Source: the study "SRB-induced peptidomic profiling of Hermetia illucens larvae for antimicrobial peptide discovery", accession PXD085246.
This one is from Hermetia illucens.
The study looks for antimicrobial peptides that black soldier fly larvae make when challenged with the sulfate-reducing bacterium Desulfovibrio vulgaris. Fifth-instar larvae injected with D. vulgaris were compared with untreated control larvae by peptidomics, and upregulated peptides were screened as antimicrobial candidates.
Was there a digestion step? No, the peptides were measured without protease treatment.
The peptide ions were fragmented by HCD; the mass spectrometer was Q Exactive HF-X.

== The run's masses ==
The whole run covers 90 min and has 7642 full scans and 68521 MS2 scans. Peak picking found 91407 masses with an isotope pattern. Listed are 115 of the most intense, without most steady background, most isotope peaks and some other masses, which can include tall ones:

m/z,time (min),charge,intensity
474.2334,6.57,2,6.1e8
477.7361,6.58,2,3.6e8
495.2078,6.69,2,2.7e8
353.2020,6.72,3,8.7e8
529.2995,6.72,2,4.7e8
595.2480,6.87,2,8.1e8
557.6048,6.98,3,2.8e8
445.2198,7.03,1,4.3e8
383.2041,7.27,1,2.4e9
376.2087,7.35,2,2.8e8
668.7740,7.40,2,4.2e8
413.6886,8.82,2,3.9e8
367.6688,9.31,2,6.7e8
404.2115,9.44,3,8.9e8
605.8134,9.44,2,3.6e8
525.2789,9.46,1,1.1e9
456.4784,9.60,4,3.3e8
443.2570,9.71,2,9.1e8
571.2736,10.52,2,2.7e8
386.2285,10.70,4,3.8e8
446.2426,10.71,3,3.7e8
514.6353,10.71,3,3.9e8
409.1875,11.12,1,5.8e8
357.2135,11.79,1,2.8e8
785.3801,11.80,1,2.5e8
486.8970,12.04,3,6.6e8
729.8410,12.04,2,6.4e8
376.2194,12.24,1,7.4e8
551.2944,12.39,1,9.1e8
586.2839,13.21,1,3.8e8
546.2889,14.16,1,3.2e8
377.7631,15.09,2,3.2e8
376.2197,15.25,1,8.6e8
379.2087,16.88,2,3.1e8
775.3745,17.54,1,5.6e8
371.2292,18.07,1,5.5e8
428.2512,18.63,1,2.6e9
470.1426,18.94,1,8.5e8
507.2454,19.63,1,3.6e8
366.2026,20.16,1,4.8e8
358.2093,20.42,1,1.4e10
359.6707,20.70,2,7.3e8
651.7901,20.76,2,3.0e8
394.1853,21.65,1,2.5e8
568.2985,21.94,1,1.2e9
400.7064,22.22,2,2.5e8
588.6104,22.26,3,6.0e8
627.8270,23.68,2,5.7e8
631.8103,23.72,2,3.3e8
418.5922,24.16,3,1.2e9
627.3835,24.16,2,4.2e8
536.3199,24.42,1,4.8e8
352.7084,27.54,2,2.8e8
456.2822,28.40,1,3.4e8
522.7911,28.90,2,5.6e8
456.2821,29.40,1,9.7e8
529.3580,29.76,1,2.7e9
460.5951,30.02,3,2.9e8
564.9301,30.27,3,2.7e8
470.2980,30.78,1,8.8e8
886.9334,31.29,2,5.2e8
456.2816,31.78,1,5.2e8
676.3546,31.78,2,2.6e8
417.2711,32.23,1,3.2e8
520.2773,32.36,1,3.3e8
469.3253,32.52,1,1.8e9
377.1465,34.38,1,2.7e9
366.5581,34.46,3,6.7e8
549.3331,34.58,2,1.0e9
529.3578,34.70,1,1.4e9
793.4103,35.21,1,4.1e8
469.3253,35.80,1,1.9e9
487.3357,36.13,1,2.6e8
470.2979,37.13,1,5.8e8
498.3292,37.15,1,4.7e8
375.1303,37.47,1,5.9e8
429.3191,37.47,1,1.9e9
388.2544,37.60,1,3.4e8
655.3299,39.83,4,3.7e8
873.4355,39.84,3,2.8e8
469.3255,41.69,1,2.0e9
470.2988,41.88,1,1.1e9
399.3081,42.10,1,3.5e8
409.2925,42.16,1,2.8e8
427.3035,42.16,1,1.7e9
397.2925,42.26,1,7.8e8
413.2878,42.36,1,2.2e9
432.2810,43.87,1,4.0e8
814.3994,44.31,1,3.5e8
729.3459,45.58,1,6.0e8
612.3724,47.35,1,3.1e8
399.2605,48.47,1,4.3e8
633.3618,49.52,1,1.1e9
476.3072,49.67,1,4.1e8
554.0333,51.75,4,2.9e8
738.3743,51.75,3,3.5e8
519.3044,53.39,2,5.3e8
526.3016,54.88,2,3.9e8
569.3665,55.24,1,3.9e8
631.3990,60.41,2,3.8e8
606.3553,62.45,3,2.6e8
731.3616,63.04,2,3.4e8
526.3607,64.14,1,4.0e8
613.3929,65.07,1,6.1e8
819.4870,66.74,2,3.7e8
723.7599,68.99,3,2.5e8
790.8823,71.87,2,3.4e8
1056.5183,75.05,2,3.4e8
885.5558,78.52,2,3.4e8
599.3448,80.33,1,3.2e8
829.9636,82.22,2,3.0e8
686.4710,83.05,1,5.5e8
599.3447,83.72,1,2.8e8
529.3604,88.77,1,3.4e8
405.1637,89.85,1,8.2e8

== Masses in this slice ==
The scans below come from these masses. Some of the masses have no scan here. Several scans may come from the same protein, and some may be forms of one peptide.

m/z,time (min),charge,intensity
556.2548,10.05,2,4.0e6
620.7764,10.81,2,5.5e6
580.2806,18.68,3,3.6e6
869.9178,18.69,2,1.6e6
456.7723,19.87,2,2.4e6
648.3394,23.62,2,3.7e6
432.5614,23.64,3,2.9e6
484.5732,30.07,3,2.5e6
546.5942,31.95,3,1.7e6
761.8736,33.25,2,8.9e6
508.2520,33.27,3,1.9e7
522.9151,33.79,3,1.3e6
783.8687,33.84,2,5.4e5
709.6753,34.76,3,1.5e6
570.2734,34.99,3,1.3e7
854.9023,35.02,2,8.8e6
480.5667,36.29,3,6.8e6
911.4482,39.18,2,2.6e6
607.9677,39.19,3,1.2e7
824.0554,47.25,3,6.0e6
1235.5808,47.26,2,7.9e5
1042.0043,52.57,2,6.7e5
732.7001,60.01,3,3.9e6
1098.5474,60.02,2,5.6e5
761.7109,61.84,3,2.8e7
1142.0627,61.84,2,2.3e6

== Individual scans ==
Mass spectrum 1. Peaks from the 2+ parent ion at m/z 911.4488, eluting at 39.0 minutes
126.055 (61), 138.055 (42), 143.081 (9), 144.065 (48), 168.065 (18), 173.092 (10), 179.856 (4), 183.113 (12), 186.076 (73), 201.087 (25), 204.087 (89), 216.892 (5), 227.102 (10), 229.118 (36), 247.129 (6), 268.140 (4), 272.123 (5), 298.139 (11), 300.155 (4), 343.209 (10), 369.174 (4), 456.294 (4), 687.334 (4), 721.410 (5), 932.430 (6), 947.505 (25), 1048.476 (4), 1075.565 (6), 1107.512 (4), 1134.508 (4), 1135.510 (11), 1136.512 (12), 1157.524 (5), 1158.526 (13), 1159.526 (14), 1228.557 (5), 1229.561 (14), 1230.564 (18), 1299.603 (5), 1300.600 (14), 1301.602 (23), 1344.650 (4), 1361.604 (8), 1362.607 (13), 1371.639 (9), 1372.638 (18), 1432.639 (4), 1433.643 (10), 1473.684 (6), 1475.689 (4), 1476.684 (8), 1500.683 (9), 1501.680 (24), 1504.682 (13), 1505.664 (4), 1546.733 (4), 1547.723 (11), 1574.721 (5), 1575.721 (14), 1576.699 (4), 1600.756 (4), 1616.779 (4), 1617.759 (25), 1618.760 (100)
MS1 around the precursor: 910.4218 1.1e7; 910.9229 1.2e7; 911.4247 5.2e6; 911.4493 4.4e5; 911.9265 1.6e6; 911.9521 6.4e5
Peptide: IADENGFQPEGAHLPRA
Match probability: 90%
Fragment matches:
- 343.209: y_3
- 456.294: y_4
- 721.410: y_7
- 947.505: y_9
- 1075.565: y_10
- 300.155: b_3

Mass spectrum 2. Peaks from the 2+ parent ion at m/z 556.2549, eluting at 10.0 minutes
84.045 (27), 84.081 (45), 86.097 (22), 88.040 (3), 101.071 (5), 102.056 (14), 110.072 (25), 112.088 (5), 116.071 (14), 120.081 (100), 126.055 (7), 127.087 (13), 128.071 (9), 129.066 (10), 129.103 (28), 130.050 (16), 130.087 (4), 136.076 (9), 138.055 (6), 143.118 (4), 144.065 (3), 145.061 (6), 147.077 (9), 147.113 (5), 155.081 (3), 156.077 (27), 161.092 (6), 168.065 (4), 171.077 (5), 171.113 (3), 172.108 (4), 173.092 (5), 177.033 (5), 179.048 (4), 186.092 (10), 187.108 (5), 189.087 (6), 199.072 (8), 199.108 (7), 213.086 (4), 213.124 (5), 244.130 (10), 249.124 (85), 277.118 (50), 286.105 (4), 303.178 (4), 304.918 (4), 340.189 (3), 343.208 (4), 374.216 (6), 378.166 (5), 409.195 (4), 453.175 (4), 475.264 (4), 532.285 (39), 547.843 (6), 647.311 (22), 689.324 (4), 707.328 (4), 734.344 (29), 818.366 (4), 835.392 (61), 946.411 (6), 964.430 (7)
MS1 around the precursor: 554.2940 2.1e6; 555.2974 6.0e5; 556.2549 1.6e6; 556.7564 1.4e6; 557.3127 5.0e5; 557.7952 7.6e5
Peptide: FETSDGTARQ
Match probability: 99%
Fragment matches:
- 147.077: y_1
- 303.178: y_2
- 374.216: y_3
- 475.264: y_4
- 532.285: y_5
- 647.311: y_6
- 734.344: y_7
- 835.392: y_8
- 964.430: y_9
- 277.118: b_2
- 378.166: b_3
- 129.066: y_1-18
- 130.050: y_1-17
- 818.366: y_8-17
- 409.195: y_8-18^2
- 249.124: a_2
- 155.081: int. TA-18
- 161.092: int. TS-28
- 171.077: int. TS-18
- 173.092: int. TA
- 189.087: int. TS
- 84.045: immonium E-18
- 88.040: immonium D
- 101.071: immonium Q
- 102.056: immonium E
- 112.088: immonium R-17
- 120.081: immonium F

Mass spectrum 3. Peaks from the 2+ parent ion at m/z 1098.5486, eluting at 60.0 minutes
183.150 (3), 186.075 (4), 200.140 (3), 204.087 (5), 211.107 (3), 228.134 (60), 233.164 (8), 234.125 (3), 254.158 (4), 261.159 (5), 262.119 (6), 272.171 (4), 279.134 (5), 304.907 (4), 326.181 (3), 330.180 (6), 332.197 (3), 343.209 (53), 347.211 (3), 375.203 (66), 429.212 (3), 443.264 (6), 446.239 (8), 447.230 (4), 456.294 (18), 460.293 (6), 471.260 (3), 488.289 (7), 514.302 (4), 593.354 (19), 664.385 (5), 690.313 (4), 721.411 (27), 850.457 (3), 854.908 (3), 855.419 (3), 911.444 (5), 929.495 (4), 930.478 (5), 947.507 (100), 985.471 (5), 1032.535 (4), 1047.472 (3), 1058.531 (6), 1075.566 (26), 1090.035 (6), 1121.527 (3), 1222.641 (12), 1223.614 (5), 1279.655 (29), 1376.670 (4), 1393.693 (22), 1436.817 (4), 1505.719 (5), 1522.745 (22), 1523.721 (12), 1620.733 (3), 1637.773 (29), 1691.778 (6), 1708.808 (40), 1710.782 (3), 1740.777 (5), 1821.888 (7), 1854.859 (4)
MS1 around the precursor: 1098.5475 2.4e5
Relative to scan 1, this peptide measures about 374.20 Da heavier. Recurring here: scan 1's y_3, y_4, y_7, y_9 and y_10.
Peptide: LNFIADENGFQPEGAHLPRA
Match probability: 99%
Fragment matches:
- 343.209: y_3
- 456.294: y_4
- 593.354: y_5
- 664.385: y_6
- 721.411: y_7
- 850.457: y_8
- 947.507: y_9
- 1075.566: y_10
- 1222.641: y_11
- 1279.655: y_12
- 1393.693: y_13
- 1522.745: y_14
- 1637.773: y_15
- 1708.808: y_16
- 854.908: y_16^2
- 1821.888: y_17
- 911.444: y_17^2
- 228.134: b_2
- 375.203: b_3
- 488.289: b_4
- 1121.527: b_10
- 326.181: y_3-17
- 929.495: y_9-18
- 930.478: y_9-17
- 1058.531: y_10-17
- 1376.670: y_13-17
- 1505.719: y_14-17
- 1620.733: y_15-17
- 1691.778: y_16-17
- 211.107: b_2-17
- 471.260: b_4-17
- 200.140: a_2
- 347.211: a_3
- 460.293: a_4
- 1090.035: precursor-17^2
- 233.164: int. FI-28
- 234.125: int. NF-28
- 261.159: int. FI
- 262.119: int. NF
- 332.197: int. FIA
- 446.239: int. NFIA

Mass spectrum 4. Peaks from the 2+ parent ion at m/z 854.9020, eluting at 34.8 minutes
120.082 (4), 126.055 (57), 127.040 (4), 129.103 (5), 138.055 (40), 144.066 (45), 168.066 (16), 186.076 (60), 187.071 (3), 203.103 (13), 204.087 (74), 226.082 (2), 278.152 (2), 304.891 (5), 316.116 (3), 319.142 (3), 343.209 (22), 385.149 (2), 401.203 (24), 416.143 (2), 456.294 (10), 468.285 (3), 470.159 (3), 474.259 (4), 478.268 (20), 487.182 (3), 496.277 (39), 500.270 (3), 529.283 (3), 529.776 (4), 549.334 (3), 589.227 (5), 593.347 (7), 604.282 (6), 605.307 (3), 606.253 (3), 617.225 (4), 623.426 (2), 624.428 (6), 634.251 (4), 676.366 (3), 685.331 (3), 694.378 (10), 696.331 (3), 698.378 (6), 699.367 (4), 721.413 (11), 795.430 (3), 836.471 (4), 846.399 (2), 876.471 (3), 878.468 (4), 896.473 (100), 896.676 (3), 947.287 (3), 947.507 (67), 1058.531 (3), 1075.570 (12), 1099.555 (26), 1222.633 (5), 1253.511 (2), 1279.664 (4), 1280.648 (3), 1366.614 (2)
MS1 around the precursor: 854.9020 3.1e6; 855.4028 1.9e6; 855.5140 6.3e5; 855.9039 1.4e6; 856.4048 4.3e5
Against scan 1, this peptide measures about 113.09 Da lighter. Shared peaks include scan 1's y_3, y_4, y_7, y_9 and y_10.
Peptide: ADENGFQPEGAHLPRA
Match probability: 90%
Fragment matches:
- 343.209: y_3
- 456.294: y_4
- 593.347: y_5
- 721.413: y_7
- 947.507: y_9
- 474.259: y_9^2
- 1075.570: y_10
- 1222.633: y_11
- 1279.664: y_12
- 187.071: b_2
- 316.116: b_3
- 487.182: b_5
- 634.251: b_6
- 1253.511: b_12
- 1366.614: b_13
- 1058.531: y_10-17
- 529.283: y_10-18^2
- 529.776: y_10-17^2
- 470.159: b_5-17
- 617.225: b_6-17
- 606.253: a_6
- 846.399: precursor-17^2
- 319.142: int. NGF
- 416.143: int. DENG
- 605.307: int. PEGAHL
- 120.082: immonium F

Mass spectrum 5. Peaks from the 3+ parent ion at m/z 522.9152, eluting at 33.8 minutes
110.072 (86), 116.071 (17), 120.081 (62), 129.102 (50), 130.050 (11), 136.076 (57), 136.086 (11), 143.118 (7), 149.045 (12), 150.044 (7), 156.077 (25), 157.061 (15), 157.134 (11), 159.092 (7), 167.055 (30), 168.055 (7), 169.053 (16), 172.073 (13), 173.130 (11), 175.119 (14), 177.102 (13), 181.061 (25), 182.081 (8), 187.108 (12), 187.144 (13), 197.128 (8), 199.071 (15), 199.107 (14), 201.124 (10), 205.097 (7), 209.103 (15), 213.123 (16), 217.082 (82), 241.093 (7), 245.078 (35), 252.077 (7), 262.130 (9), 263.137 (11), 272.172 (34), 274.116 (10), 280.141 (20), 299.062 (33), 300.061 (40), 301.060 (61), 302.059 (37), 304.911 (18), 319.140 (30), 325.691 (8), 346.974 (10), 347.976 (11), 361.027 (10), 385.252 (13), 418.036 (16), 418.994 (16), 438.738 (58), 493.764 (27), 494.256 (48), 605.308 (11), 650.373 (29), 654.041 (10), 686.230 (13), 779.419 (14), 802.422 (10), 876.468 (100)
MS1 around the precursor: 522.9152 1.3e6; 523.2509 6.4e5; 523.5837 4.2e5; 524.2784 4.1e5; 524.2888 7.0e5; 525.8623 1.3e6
Peptide: DENGFQPEGAHLPR
Match probability: 99%
Fragment matches:
- 175.119: y_1
- 272.172: y_2
- 385.252: y_3
- 650.373: y_6
- 325.691: y_6^2
- 779.419: y_7
- 876.468: y_8
- 438.738: y_8^2
- 245.078: b_2
- 493.764: y_9-18^2
- 494.256: y_9-17^2
- 217.082: a_2
- 172.073: int. NG
- 177.102: int. GF-28
- 205.097: int. GF
- 209.103: int. AH
- 319.140: int. NGF
- 605.308: int. PEGAHL
- 110.072: immonium H
- 120.081: immonium F

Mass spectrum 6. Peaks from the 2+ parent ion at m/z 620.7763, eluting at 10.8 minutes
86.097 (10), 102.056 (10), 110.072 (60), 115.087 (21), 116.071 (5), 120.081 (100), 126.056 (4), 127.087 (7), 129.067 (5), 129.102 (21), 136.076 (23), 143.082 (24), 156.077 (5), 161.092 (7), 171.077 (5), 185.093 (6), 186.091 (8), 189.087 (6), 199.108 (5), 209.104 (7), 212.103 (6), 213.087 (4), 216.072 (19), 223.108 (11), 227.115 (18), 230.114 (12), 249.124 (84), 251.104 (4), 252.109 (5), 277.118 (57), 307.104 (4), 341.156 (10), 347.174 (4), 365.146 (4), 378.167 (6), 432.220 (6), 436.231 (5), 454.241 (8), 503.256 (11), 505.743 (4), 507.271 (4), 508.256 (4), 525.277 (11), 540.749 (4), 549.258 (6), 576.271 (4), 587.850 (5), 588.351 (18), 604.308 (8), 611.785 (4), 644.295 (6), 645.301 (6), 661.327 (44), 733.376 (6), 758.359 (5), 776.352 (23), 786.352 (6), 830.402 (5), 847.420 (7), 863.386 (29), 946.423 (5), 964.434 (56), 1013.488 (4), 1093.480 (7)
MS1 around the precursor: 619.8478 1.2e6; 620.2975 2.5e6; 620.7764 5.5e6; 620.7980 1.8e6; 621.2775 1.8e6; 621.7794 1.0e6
Compared with scan 2, this peptide measures about 129.04 Da heavier. The peaks in common include scan 2's b_2 and b_3. Shifted by that mass: that scan's y_2 to 432.220 (y_3 here), y_3 to 503.256 (y_4 here), y_4 to 604.308 (y_5 here), y_5 to 661.327 (y_6 here), y_6 to 776.352 (y_7 here).
Peptide: FETSDGTARQE
Match probability: 99%
Fragment matches:
- 432.220: y_3
- 503.256: y_4
- 604.308: y_5
- 661.327: y_6
- 776.352: y_7
- 863.386: y_8
- 964.434: y_9
- 277.118: b_2
- 378.167: b_3
- 644.295: y_6-17
- 946.423: y_9-18
- 249.124: a_2
- 161.092: int. TS-28
- 171.077: int. TS-18
- 189.087: int. TS
- 102.056: immonium E
- 120.081: immonium F
Another precursor seems to contribute: AASYNAHAINHA (2+, m/z 620.30): b_2 143.082, y_2 227.115, b_3 230.114, y_3 341.156, y_4 454.241, y_5 525.277, y_7 733.376, b_8 786.352, y_8 847.420

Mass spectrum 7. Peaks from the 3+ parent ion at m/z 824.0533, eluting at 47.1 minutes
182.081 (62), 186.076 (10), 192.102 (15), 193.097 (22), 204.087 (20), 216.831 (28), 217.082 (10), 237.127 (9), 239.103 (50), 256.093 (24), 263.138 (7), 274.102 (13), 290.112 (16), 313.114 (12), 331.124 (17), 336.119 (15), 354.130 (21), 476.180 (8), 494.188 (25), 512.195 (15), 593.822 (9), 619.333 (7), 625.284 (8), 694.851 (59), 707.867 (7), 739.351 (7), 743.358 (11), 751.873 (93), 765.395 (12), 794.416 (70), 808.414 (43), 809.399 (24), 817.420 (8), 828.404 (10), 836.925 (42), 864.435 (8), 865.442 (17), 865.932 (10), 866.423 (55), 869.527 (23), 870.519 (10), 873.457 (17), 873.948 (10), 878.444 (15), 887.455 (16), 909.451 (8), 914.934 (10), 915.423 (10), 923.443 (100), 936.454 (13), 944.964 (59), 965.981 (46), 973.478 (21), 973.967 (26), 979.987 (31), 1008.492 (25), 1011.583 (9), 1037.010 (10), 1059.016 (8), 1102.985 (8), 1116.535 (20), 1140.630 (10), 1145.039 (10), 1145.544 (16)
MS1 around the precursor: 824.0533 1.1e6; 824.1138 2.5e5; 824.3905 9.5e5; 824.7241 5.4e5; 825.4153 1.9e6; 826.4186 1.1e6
Peptide: IDDPRAAQITRYESDNIGTDGY
Match probability: 90%
Fragment matches:
- 182.081: y_1
- 239.103: y_2
- 354.130: y_3
- 512.195: y_5
- 625.284: y_6
- 619.333: b_11^2
- 765.395: b_13^2
- 866.423: b_15^2
- 923.443: b_16^2
- 979.987: b_17^2
- 1008.492: b_18^2
- 1059.016: b_19^2
- 1116.535: b_20^2
- 1145.039: b_21^2
- 336.119: y_3-18
- 494.188: y_5-18
- 914.934: b_16-17^2
- 256.093: int. GTD-18
- 274.102: int. GTD
- 331.124: int. GTDG
- 1145.544: b_21^2 iso1

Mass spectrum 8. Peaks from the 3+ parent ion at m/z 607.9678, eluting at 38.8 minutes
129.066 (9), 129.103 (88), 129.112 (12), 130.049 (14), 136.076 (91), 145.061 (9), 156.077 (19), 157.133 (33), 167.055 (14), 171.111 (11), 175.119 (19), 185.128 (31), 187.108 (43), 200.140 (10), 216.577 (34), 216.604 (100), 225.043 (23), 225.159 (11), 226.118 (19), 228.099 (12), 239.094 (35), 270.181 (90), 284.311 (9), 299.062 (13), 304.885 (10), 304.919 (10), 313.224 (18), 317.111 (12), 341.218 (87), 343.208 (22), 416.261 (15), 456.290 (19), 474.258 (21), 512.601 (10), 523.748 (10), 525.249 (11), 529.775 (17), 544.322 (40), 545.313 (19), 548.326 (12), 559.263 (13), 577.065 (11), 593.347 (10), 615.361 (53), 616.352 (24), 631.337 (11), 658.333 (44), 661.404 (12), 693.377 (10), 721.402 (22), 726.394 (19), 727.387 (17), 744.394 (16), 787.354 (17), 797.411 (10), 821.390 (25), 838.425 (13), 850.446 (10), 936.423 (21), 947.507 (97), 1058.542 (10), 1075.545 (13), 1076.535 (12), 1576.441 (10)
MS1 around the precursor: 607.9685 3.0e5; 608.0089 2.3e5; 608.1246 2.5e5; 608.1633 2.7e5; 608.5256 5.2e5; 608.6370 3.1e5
Same neutral mass as scan 1, at another charge and at about the same time. Recurring here: that scan's y_3, y_4, y_7, y_9 and y_10.
Peptide: IADENGFQPEGAHLPRA
Match probability: 99%
Fragment matches:
- 343.208: y_3
- 456.290: y_4
- 593.347: y_5
- 721.402: y_7
- 850.446: y_8
- 947.507: y_9
- 474.258: y_9^2
- 1075.545: y_10
- 185.128: b_2
- 1058.542: y_10-17
- 529.775: y_10-17^2
- 631.337: y_12-18^2
- 157.133: a_2
- 129.112: immonium R

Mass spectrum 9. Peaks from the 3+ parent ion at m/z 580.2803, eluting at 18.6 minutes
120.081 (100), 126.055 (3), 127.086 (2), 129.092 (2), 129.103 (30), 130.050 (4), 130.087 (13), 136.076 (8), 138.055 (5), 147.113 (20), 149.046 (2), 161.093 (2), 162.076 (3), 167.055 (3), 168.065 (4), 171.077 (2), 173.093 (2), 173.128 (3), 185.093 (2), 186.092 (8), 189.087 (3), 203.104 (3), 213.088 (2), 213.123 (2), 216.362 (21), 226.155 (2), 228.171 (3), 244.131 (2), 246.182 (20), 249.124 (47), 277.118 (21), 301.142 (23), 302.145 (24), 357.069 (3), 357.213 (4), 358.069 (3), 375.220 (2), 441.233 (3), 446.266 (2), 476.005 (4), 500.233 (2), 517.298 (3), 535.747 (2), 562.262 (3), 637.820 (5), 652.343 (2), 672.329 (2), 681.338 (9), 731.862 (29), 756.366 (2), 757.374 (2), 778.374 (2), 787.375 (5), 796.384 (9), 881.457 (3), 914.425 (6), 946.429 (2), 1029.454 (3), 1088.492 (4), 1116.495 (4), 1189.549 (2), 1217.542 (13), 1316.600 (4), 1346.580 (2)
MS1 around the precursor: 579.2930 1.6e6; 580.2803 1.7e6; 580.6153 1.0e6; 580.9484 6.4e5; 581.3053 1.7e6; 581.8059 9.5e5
Peptide: FETSDGTARQEAAEVK
Match probability: 99%
Fragment matches:
- 147.113: y_1
- 246.182: y_2
- 446.266: y_4
- 517.298: y_5
- 637.820: y_12^2
- 681.338: y_13^2
- 731.862: y_14^2
- 796.384: y_15^2
- 277.118: b_2
- 129.103: y_1-18
- 130.087: y_1-17
- 228.171: y_2-18
- 357.213: y_3-18
- 757.374: y_7-17
- 672.329: y_13-18^2
- 787.375: y_15-18^2
- 249.124: a_2
- 161.093: int. TS-28
- 171.077: int. TS-18
- 173.093: int. TA
- 189.087: int. TS
- 120.081: immonium F

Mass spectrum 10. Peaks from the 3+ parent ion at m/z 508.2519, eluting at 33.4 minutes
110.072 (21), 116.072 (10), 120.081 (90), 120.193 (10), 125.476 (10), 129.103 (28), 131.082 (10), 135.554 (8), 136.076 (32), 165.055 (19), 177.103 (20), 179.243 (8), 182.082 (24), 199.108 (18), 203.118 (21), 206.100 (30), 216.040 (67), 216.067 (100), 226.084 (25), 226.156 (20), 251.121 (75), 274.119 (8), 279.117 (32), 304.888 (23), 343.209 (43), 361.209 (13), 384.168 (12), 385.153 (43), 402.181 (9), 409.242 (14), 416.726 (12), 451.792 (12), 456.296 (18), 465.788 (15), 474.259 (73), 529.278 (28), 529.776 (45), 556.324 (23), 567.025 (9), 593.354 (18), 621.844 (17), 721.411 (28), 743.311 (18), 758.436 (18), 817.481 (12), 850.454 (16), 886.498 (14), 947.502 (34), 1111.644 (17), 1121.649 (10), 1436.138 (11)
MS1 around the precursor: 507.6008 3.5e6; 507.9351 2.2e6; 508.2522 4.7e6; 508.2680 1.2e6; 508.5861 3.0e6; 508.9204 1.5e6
Compared with scan 4, the neutral mass is about 186.06 Da lighter. Recurring here: scan 4's y_3, y_4, y_5, y_7, y_9 and y_9^2.
Peptide: ENGFQPEGAHLPRA
Match probability: 90%
Fragment matches:
- 343.209: y_3
- 456.296: y_4
- 593.354: y_5
- 721.411: y_7
- 361.209: y_7^2
- 850.454: y_8
- 947.502: y_9
- 474.259: y_9^2
- 416.726: y_8-18^2
- 529.278: y_10-18^2
- 529.776: y_10-17^2
- 226.084: b_2-18
- 110.072: immonium H
- 120.081: immonium F

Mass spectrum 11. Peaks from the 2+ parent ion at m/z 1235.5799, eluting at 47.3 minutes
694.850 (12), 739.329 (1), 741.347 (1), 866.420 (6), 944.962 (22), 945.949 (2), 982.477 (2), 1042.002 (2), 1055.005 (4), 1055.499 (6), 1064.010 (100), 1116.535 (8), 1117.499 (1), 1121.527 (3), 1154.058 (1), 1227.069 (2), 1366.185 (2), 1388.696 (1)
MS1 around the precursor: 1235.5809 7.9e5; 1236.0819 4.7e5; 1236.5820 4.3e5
Peptide: IDDPRAAQITRYESDNIGTDGY
Match probability: 60%
Fragment matches:
- 739.329: y_7
- 1064.010: y_19^2
- 1121.527: y_20^2
- 866.420: b_15^2
- 1116.535: b_20^2
- 1055.005: y_19-18^2
- 1055.499: y_19-17^2
- 1227.069: precursor-17^2

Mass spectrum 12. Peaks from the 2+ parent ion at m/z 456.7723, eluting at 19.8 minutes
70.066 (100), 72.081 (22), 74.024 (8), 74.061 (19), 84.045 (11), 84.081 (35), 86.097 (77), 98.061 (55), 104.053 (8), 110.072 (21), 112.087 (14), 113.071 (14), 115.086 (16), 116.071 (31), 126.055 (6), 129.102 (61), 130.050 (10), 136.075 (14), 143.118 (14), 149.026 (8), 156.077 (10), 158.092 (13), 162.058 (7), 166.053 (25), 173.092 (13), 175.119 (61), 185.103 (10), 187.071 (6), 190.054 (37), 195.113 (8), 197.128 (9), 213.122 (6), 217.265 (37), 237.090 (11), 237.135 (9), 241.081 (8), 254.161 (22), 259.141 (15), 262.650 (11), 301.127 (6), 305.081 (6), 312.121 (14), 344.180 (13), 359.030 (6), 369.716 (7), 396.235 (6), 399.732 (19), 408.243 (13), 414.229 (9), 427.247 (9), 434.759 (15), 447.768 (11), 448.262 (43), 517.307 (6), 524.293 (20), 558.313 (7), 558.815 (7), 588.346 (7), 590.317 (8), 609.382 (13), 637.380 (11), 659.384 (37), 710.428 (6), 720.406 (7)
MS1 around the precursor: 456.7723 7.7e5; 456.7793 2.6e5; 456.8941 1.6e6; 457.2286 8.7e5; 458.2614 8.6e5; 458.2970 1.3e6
Peptide: PRAAQITR
Match probability: 99%
Fragment matches:
- 175.119: y_1
- 517.307: y_4
- 588.346: y_5
- 659.384: y_6
- 408.243: y_7^2
- 254.161: b_2
- 396.235: b_4
- 524.293: b_5
- 262.650: b_5^2
- 637.380: b_6
- 369.716: b_7^2
- 158.092: y_1-17
- 259.141: y_2-17
- 399.732: y_7-17^2
- 237.135: b_2-17
- 609.382: a_6
- 447.768: precursor-18^2
- 448.262: precursor-17^2
- 70.066: immonium P
- 74.061: immonium T
- 84.045: immonium Q-17
- 86.097: immonium L/I
- 112.087: immonium R-17

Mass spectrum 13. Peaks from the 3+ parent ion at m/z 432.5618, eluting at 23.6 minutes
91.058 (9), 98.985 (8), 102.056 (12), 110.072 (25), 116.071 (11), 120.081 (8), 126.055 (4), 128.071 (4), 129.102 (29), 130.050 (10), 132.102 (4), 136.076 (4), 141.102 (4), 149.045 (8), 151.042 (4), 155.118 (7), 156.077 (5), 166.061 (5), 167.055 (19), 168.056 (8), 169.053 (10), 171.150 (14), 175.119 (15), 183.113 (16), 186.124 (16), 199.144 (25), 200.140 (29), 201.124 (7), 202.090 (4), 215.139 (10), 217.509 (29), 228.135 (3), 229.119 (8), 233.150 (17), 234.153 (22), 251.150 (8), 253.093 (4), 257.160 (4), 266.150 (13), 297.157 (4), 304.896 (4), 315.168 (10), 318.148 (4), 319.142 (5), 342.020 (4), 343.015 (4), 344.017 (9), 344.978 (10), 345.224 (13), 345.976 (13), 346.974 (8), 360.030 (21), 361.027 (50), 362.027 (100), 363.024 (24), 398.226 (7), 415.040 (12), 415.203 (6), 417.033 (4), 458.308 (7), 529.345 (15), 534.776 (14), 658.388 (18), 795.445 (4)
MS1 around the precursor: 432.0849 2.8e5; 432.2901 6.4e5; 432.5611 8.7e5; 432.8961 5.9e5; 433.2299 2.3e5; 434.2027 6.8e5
Peptide: NLGTDHEAIAVR
Match probability: 99%
Fragment matches:
- 175.119: y_1
- 345.224: y_3
- 458.308: y_4
- 529.345: y_5
- 658.388: y_6
- 795.445: y_7
- 398.226: y_7^2
- 534.776: y_10^2
- 228.135: b_2
- 200.140: a_2
- 257.160: a_3
- 102.056: immonium E
- 110.072: immonium H

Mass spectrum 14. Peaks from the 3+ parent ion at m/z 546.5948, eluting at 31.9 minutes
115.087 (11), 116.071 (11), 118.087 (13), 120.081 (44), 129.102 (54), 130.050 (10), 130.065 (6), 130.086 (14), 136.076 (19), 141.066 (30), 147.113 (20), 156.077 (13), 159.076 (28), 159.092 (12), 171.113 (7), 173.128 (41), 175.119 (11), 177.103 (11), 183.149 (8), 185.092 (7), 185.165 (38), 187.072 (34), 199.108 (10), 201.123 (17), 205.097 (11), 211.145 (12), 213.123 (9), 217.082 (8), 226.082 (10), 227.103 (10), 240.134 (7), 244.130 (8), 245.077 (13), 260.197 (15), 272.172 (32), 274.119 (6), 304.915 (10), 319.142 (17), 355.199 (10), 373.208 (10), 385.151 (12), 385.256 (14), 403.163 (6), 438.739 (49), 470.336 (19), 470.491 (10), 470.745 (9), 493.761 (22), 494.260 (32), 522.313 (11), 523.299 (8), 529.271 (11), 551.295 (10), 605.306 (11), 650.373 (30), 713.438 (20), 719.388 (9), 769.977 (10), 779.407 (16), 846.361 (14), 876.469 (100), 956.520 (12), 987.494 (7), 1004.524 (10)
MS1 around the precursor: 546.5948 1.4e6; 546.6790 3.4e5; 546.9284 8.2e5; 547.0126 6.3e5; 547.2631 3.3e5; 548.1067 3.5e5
Against scan 4, the neutral mass is about 71.03 Da lighter. The peaks in common include that scan's b_2. Shifted by that mass, divided by the ion's charge: scan 4's y_5 to 522.313 (y_4 here), y_7 to 650.373 (y_6 here), y_9 to 876.469 (y_8 here), y_9^2 to 438.739 (y_8^2 here), y_10 to 1004.524 (y_9 here).
Peptide: ADENGFQPEGAHLPR
Match probability: 99%
Fragment matches:
- 175.119: y_1
- 272.172: y_2
- 385.256: y_3
- 522.313: y_4
- 650.373: y_6
- 779.407: y_7
- 876.469: y_8
- 438.739: y_8^2
- 1004.524: y_9
- 187.072: b_2
- 987.494: y_9-17
- 493.761: y_9-18^2
- 494.260: y_9-17^2
- 159.076: a_2
- 319.142: int. NGF
- 605.306: int. PEGAHL
- 120.081: immonium F

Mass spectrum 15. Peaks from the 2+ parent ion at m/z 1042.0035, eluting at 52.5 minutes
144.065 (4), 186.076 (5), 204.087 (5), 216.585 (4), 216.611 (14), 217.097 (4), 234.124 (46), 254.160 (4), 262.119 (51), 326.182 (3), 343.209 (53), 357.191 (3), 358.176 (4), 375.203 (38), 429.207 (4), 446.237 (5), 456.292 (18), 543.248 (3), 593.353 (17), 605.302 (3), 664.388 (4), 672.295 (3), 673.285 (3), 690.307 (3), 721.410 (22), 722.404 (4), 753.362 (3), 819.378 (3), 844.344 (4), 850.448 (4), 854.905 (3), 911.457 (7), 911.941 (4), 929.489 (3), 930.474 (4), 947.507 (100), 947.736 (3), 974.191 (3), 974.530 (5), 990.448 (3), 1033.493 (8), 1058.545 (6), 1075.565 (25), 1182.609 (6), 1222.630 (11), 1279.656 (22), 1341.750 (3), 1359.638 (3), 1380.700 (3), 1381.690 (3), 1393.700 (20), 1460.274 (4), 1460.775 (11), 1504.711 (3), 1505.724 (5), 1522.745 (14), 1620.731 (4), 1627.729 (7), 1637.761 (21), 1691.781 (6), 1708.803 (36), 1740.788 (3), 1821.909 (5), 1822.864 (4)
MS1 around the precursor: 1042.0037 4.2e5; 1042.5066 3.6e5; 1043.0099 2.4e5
Compared with scan 3, this peptide measures about 113.09 Da lighter. The peaks in common include scan 3's y_11, y_12, y_13, y_14, y_15, y_16, y_16^2 and y_17^2. Moved by the same mass: scan 3's b_3 to 262.119 (b_2 here), b_4 to 375.203 (b_3 here).
Peptide: NFIADENGFQPEGAHLPRA
Match probability: 99%
Fragment matches:
- 343.209: y_3
- 456.292: y_4
- 593.353: y_5
- 664.388: y_6
- 721.410: y_7
- 850.448: y_8
- 947.507: y_9
- 1075.565: y_10
- 1222.630: y_11
- 1279.656: y_12
- 1393.700: y_13
- 1522.745: y_14
- 1637.761: y_15
- 819.378: y_15^2
- 1708.803: y_16
- 854.905: y_16^2
- 911.457: y_17^2
- 262.119: b_2
- 375.203: b_3
- 446.237: b_4
- 690.307: b_6
- 1627.729: b_15
- 1740.788: b_16
- 326.182: y_3-17
- 929.489: y_9-18
- 930.474: y_9-17
- 1058.545: y_10-17
- 1505.724: y_14-17
- 753.362: y_14-17^2
- 1620.731: y_15-17
- 1691.781: y_16-17
- 357.191: b_3-18
- 358.176: b_3-17
- 672.295: b_6-18
- 673.285: b_6-17
- 844.344: b_8-17
- 234.124: a_2
- 1033.493: precursor-17^2
- 254.160: int. PR
- 605.302: int. PEGAHL

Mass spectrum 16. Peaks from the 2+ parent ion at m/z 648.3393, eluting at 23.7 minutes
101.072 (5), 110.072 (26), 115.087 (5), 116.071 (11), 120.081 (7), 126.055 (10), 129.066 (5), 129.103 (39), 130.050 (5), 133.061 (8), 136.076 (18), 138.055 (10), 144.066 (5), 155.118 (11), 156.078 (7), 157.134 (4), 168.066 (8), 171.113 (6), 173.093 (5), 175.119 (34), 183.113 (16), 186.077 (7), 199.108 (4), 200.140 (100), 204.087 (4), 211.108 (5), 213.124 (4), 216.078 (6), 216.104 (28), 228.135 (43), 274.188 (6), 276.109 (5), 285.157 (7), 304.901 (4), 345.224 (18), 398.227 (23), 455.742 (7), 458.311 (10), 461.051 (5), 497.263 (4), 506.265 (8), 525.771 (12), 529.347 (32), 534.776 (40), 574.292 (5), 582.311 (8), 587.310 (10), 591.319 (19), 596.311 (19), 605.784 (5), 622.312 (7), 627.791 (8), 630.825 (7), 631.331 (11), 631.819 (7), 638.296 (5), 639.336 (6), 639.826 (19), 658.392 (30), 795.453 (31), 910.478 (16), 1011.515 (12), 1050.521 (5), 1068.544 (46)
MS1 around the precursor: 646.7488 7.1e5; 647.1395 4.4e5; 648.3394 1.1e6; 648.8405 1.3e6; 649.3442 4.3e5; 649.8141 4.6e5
Same neutral mass as scan 13, at another charge and at about the same time. Shared peaks include scan 13's y_1, y_3, y_4, y_5, y_6, y_7, y_7^2 and y_10^2.
Peptide: NLGTDHEAIAVR
Match probability: 99%
Fragment matches:
- 175.119: y_1
- 274.188: y_2
- 345.224: y_3
- 458.311: y_4
- 529.347: y_5
- 658.392: y_6
- 795.453: y_7
- 398.227: y_7^2
- 910.478: y_8
- 455.742: y_8^2
- 1011.515: y_9
- 506.265: y_9^2
- 1068.544: y_10
- 534.776: y_10^2
- 591.319: y_11^2
- 228.135: b_2
- 285.157: b_3
- 638.296: b_6
- 497.263: y_9-18^2
- 525.771: y_10-18^2
- 582.311: y_11-18^2
- 211.108: b_2-17
- 200.140: a_2
- 639.336: precursor-18^2
- 639.826: precursor-17^2
- 171.113: int. LG
- 110.072: immonium H

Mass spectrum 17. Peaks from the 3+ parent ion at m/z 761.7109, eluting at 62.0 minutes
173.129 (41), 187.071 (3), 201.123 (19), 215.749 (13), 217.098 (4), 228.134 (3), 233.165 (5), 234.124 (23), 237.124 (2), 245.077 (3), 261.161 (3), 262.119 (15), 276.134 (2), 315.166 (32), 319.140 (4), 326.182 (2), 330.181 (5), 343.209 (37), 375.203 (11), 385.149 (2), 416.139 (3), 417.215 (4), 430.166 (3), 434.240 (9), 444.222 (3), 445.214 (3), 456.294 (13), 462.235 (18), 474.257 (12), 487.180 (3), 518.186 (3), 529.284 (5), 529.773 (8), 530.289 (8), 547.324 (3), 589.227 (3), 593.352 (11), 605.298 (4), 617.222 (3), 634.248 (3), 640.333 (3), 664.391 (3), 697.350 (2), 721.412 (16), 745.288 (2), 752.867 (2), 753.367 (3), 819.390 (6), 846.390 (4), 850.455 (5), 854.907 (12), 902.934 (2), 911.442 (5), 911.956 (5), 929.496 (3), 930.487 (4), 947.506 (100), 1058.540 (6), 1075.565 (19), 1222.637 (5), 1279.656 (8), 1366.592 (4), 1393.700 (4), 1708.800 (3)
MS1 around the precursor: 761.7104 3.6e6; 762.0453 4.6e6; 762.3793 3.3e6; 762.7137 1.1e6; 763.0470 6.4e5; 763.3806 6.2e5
Compared with scan 3, this peptide measures about 87.03 Da heavier. Shared peaks include that scan's y_9, y_10, y_11, y_12, y_13, y_16, y_16^2 and y_17^2. Moved by the same mass: that scan's b_2 to 315.166 (b_3 here), b_3 to 462.235 (b_4 here).
Peptide: SLNFIADENGFQPEGAHLPRA
Match probability: 99%
Fragment matches:
- 343.209: y_3
- 456.294: y_4
- 593.352: y_5
- 664.391: y_6
- 721.412: y_7
- 850.455: y_8
- 947.506: y_9
- 474.257: y_9^2
- 1075.565: y_10
- 1222.637: y_11
- 1279.656: y_12
- 640.333: y_12^2
- 1393.700: y_13
- 697.350: y_13^2
- 819.390: y_15^2
- 1708.800: y_16
- 854.907: y_16^2
- 911.442: y_17^2
- 201.123: b_2
- 315.166: b_3
- 462.235: b_4
- 326.182: y_3-17
- 417.215: y_8-17^2
- 929.496: y_9-18
- 930.487: y_9-17
- 1058.540: y_10-17
- 529.284: y_10-18^2
- 529.773: y_10-17^2
- 752.867: y_14-18^2
- 753.367: y_14-17^2
- 846.390: y_16-17^2
- 902.934: y_17-17^2
- 444.222: b_4-18
- 173.129: a_2
- 434.240: a_4
- 187.071: int. AD
- 228.134: int. LN
- 233.165: int. FI-28
- 234.124: int. NF-28
- 245.077: int. DE
- 261.161: int. FI
- 262.119: int. NF
- 276.134: int. FQ
- 319.140: int. NGF
- 375.203: int. LNF
- 416.139: int. DENG

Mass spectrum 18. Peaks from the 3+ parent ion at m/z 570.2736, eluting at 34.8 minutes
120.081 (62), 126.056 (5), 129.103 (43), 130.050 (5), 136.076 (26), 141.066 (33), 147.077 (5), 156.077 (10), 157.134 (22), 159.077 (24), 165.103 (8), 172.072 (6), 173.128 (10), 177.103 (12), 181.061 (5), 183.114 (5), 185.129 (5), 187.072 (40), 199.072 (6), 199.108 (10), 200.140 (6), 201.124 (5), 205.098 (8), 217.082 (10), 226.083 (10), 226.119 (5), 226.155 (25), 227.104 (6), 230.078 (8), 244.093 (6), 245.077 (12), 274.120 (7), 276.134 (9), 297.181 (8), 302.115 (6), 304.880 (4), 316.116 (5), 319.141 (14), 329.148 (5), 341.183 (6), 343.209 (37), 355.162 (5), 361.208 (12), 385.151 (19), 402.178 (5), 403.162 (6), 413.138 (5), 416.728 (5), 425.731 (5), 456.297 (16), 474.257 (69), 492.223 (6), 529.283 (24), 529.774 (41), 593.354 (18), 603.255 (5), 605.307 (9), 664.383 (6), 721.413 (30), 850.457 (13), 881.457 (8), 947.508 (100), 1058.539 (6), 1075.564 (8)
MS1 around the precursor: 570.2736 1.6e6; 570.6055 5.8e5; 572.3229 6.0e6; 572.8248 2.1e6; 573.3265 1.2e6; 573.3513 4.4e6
The same neutral mass as scan 4, in a different charge state and at about the same time. The peaks in common include that scan's b_3, y_3, y_4, y_5, y_7, y_9, y_9^2 and y_10.
Peptide: ADENGFQPEGAHLPRA
Match probability: 99%
Fragment matches:
- 343.209: y_3
- 456.297: y_4
- 593.354: y_5
- 297.181: y_5^2
- 664.383: y_6
- 721.413: y_7
- 361.208: y_7^2
- 850.457: y_8
- 425.731: y_8^2
- 947.508: y_9
- 474.257: y_9^2
- 1075.564: y_10
- 187.072: b_2
- 316.116: b_3
- 416.728: y_8-18^2
- 1058.539: y_10-17
- 529.283: y_10-18^2
- 529.774: y_10-17^2
- 413.138: b_4-17
- 159.077: a_2
- 172.072: int. NG
- 177.103: int. GF-28
- 199.108: int. PE-28
- 205.098: int. GF
- 217.082: int. DE-28
- 226.083: int. EN-18
- 226.119: int. QP
- 227.104: int. PE
- 244.093: int. EN
- 245.077: int. DE
- 276.134: int. FQ
- 319.141: int. NGF
- 355.162: int. QPE
- 492.223: int. PEGAH
- 605.307: int. PEGAHL
- 120.081: immonium F

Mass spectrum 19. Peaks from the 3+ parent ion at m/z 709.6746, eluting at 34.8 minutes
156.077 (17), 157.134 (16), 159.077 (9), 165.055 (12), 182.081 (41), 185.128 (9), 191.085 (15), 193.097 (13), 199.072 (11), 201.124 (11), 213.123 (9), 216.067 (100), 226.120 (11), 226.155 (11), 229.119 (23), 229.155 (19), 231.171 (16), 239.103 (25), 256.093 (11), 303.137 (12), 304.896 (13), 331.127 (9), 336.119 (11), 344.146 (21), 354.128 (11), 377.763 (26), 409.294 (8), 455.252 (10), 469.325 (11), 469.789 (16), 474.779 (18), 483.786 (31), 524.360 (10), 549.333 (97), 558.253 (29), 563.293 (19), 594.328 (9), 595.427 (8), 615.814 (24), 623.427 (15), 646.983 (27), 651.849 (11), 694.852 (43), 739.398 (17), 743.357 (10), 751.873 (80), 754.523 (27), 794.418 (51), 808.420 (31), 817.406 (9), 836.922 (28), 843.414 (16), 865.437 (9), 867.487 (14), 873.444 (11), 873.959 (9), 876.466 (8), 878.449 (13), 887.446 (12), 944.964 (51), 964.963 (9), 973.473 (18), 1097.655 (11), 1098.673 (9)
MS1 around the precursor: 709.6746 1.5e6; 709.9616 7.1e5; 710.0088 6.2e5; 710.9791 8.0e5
Compared with scan 7, this peptide measures about 343.14 Da lighter. The peaks in common include scan 7's y_1, y_2 and y_3. Moved by the same mass, divided by the ion's charge: that scan's b_15^2 to 694.852 (b_12^2 here), b_16^2 to 751.873 (b_13^2 here), b_17^2 to 808.420 (b_14^2 here), b_18^2 to 836.922 (b_15^2 here), b_19^2 to 887.446 (b_16^2 here).
Peptide: PRAAQITRYESDNIGTDGY
Match probability: 90%
Fragment matches:
- 182.081: y_1
- 239.103: y_2
- 354.128: y_3
- 694.852: b_12^2
- 751.873: b_13^2
- 808.420: b_14^2
- 836.922: b_15^2
- 887.446: b_16^2
- 944.964: b_17^2
- 973.473: b_18^2
- 336.119: y_3-18
- 743.357: b_13-17^2
- 878.449: b_16-18^2
- 964.963: b_18-17^2
- 331.127: int. GTDG

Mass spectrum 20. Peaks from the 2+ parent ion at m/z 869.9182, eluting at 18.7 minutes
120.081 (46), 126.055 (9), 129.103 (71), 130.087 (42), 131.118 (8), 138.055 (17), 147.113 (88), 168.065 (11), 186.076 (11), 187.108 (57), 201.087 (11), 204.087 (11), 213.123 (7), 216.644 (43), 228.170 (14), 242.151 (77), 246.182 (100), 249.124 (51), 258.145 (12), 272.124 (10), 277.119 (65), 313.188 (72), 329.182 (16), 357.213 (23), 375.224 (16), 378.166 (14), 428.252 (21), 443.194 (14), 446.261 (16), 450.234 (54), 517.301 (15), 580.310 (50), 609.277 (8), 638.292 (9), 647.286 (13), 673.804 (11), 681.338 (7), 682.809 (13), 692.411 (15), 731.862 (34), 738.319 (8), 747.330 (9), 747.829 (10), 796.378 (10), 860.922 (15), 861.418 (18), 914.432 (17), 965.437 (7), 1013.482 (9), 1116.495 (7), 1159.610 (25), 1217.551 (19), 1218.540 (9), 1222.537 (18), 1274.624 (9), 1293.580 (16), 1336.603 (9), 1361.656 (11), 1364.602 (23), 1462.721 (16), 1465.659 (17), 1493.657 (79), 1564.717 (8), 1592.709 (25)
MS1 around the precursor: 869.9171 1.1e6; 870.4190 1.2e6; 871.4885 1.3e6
The same neutral mass as scan 9, at another charge and at about the same time. The peaks in common include scan 9's b_2, y_1, y_2, y_4, y_5, y_13^2, y_14^2 and y_15^2.
Peptide: FETSDGTARQEAAEVK
Match probability: 99%
Fragment matches:
- 147.113: y_1
- 246.182: y_2
- 375.224: y_3
- 446.261: y_4
- 517.301: y_5
- 1159.610: y_11
- 580.310: y_11^2
- 1274.624: y_12
- 1361.656: y_13
- 681.338: y_13^2
- 1462.721: y_14
- 731.862: y_14^2
- 796.378: y_15^2
- 277.119: b_2
- 378.166: b_3
- 965.437: b_9
- 1222.537: b_11
- 1293.580: b_12
- 647.286: b_12^2
- 1364.602: b_13
- 682.809: b_13^2
- 1493.657: b_14
- 747.330: b_14^2
- 1592.709: b_15
- 129.103: y_1-18
- 130.087: y_1-17
- 228.170: y_2-18
- 357.213: y_3-18
- 428.252: y_4-18
- 638.292: b_12-18^2
- 673.804: b_13-18^2
- 738.319: b_14-18^2
- 249.124: a_2
- 1465.659: a_14
- 1564.717: a_15
- 860.922: precursor-18^2
- 861.418: precursor-17^2
- 201.087: int. EA
- 272.124: int. EAA
- 120.081: immonium F
- 747.829: b_14^2 iso1

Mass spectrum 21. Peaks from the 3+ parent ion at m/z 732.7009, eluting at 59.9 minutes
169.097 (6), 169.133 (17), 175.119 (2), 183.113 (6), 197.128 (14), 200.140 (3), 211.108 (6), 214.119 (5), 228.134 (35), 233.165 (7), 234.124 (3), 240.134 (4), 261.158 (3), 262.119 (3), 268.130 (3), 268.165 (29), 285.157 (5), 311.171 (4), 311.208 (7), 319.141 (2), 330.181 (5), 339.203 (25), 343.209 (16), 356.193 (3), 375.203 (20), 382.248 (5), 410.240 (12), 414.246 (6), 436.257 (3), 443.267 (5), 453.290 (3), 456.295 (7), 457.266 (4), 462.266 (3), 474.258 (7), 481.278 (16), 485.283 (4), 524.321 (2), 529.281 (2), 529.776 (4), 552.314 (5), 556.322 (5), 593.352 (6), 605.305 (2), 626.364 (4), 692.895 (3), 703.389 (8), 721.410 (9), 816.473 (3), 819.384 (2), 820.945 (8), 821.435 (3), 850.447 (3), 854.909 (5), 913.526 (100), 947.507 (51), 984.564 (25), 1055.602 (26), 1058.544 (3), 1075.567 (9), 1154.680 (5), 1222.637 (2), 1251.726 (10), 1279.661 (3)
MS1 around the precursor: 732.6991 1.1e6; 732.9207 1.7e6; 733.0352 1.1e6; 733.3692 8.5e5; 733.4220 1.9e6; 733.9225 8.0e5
Same neutral mass as scan 3, in a different charge state and at about the same time. Shared peaks include that scan's y_5, y_7, y_8, y_9, y_10, y_11, y_12 and y_16^2.
Peptide: LNFIADENGFQPEGAHLPRA
Match probability: 99%
Fragment matches:
- 343.209: y_3
- 456.295: y_4
- 593.352: y_5
- 721.410: y_7
- 850.447: y_8
- 947.507: y_9
- 474.258: y_9^2
- 1075.567: y_10
- 1222.637: y_11
- 1279.661: y_12
- 819.384: y_15^2
- 854.909: y_16^2
- 228.134: b_2
- 375.203: b_3
- 1058.544: y_10-17
- 529.281: y_10-18^2
- 529.776: y_10-17^2
- 211.108: b_2-17
- 200.140: a_2
- 319.141: int. NGF
- 605.305: int. PEGAHL

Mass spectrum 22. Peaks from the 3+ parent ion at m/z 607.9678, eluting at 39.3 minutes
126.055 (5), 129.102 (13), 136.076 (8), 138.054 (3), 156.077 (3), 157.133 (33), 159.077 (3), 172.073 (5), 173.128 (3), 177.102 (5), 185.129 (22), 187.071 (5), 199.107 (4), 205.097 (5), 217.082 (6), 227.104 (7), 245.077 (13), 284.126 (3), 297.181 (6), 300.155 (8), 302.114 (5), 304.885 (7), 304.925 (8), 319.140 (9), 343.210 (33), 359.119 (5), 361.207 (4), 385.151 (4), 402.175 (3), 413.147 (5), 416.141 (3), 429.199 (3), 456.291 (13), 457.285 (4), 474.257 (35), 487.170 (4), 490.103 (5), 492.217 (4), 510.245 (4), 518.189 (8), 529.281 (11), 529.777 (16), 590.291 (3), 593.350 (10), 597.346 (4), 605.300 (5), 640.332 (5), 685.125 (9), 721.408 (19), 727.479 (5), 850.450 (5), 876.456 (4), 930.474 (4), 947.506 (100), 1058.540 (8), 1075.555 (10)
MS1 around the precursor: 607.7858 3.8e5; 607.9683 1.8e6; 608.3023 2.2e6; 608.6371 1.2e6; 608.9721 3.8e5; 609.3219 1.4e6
Same precursor as scan 8. The peaks in common include that scan's y_3, y_4, y_5, y_7, y_8, y_9, y_9^2 and y_10.
Peptide: IADENGFQPEGAHLPRA
Match probability: 99%
Fragment matches:
- 343.210: y_3
- 456.291: y_4
- 593.350: y_5
- 297.181: y_5^2
- 721.408: y_7
- 361.207: y_7^2
- 850.450: y_8
- 947.506: y_9
- 474.257: y_9^2
- 1075.555: y_10
- 640.332: y_12^2
- 185.129: b_2
- 300.155: b_3
- 429.199: b_4
- 930.474: y_9-17
- 1058.540: y_10-17
- 529.281: y_10-18^2
- 529.777: y_10-17^2
- 157.133: a_2
- 159.077: int. AD-28
- 172.073: int. NG
- 177.102: int. GF-28
- 187.071: int. AD
- 199.107: int. PE-28
- 205.097: int. GF
- 217.082: int. DE-28
- 227.104: int. PE
- 245.077: int. DE
- 284.126: int. PEG
- 319.140: int. NGF
- 359.119: int. DEN
- 416.141: int. DENG
- 492.217: int. PEGAH
- 605.300: int. PEGAHL

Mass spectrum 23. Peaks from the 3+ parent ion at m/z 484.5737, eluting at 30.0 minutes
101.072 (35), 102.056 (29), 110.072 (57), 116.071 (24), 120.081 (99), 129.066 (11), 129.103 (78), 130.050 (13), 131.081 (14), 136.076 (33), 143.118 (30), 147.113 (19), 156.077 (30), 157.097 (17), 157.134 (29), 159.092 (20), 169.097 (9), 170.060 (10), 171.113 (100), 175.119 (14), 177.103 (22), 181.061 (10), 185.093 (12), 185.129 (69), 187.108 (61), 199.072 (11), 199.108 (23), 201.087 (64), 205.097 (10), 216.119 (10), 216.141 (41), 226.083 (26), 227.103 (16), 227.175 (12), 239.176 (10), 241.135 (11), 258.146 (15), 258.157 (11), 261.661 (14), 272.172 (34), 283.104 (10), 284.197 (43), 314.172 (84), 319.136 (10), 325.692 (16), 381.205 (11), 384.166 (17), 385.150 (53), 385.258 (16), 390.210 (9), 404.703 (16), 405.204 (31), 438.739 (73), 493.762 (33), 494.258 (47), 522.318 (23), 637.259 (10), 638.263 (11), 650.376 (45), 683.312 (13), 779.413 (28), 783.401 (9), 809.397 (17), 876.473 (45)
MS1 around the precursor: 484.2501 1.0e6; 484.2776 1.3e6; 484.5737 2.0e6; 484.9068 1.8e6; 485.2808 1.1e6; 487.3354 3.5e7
Against scan 10, this peptide measures about 71.03 Da lighter. Moved by the same mass, divided by the ion's charge: scan 10's y_3 to 272.172 (y_2 here), y_4 to 385.258 (y_3 here), y_5 to 522.318 (y_4 here), y_7 to 650.376 (y_6 here), y_7^2 to 325.692 (y_6^2 here).
Peptide: ENGFQPEGAHLPR
Match probability: 99%
Fragment matches:
- 175.119: y_1
- 272.172: y_2
- 385.258: y_3
- 522.318: y_4
- 261.661: y_4^2
- 650.376: y_6
- 325.692: y_6^2
- 779.413: y_7
- 390.210: y_7^2
- 876.473: y_8
- 438.739: y_8^2
- 381.205: y_7-18^2
- 493.762: y_9-18^2
- 494.258: y_9-17^2
- 226.083: b_2-18
- 283.104: b_3-18
- 102.056: a_1
- 101.072: immonium Q
- 110.072: immonium H
- 120.081: immonium F

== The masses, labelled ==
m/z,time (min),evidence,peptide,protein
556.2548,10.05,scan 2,FETSDGTARQ,Uncharacterized protein (A0A7R8ULQ6)
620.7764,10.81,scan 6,FETSDGTARQE,Uncharacterized protein (A0A7R8ULQ6)
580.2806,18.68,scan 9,FETSDGTARQEAAEVK,Uncharacterized protein (A0A7R8ULQ6)
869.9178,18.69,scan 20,FETSDGTARQEAAEVK,Uncharacterized protein (A0A7R8ULQ6)
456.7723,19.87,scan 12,PRAAQITR,Uncharacterized protein (A0A7R8ULQ6)
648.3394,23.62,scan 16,NLGTDHEAIAVR,Uncharacterized protein (A0A7R8ULQ6)
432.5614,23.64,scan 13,NLGTDHEAIAVR,Uncharacterized protein (A0A7R8ULQ6)
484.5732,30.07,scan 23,ENGFQPEGAHLPR,Uncharacterized protein (A0A7R8ULQ6)
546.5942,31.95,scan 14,ADENGFQPEGAHLPR,Uncharacterized protein (A0A7R8ULQ6)
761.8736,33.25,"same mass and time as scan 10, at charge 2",ENGFQPEGAHLPRA,Uncharacterized protein (A0A7R8ULQ6)
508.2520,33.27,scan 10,ENGFQPEGAHLPRA,Uncharacterized protein (A0A7R8ULQ6)
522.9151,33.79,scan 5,DENGFQPEGAHLPR,Uncharacterized protein (A0A7R8ULQ6)
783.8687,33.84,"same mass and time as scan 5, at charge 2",DENGFQPEGAHLPR,Uncharacterized protein (A0A7R8ULQ6)
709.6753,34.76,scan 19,PRAAQITRYESDNIGTDGY,Uncharacterized protein (A0A7R8ULQ6)
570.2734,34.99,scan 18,ADENGFQPEGAHLPRA,Uncharacterized protein (A0A7R8ULQ6)
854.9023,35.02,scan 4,ADENGFQPEGAHLPRA,Uncharacterized protein (A0A7R8ULQ6)
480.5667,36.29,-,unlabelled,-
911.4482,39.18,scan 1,IADENGFQPEGAHLPRA,Uncharacterized protein (A0A7R8ULQ6)
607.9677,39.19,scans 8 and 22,IADENGFQPEGAHLPRA,Uncharacterized protein (A0A7R8ULQ6)
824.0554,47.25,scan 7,IDDPRAAQITRYESDNIGTDGY,Uncharacterized protein (A0A7R8ULQ6)
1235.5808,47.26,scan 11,IDDPRAAQITRYESDNIGTDGY (uncertain),"Uncharacterized protein (A0A7R8ULQ6), if the peptide is right"
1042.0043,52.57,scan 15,NFIADENGFQPEGAHLPRA,Uncharacterized protein (A0A7R8ULQ6)
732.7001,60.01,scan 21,LNFIADENGFQPEGAHLPRA,Uncharacterized protein (A0A7R8ULQ6)
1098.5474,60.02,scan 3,LNFIADENGFQPEGAHLPRA,Uncharacterized protein (A0A7R8ULQ6)
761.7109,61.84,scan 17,SLNFIADENGFQPEGAHLPRA,Uncharacterized protein (A0A7R8ULQ6)
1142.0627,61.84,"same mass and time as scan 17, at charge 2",SLNFIADENGFQPEGAHLPRA,Uncharacterized protein (A0A7R8ULQ6)

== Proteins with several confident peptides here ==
- Scans 1, 2, 3, 4, 5, 6, 7, 8, 9, 10, 12, 13, 14, 15, 16, 17, 18, 19, 20, 21, 22 and 23: 16 peptides of Uncharacterized protein (HERILL_LOCUS6153, A0A7R8ULQ6). These scans cover residues 19-40, 44-71 and 85-105 of its 105 residues. Scan 11 may belong here too.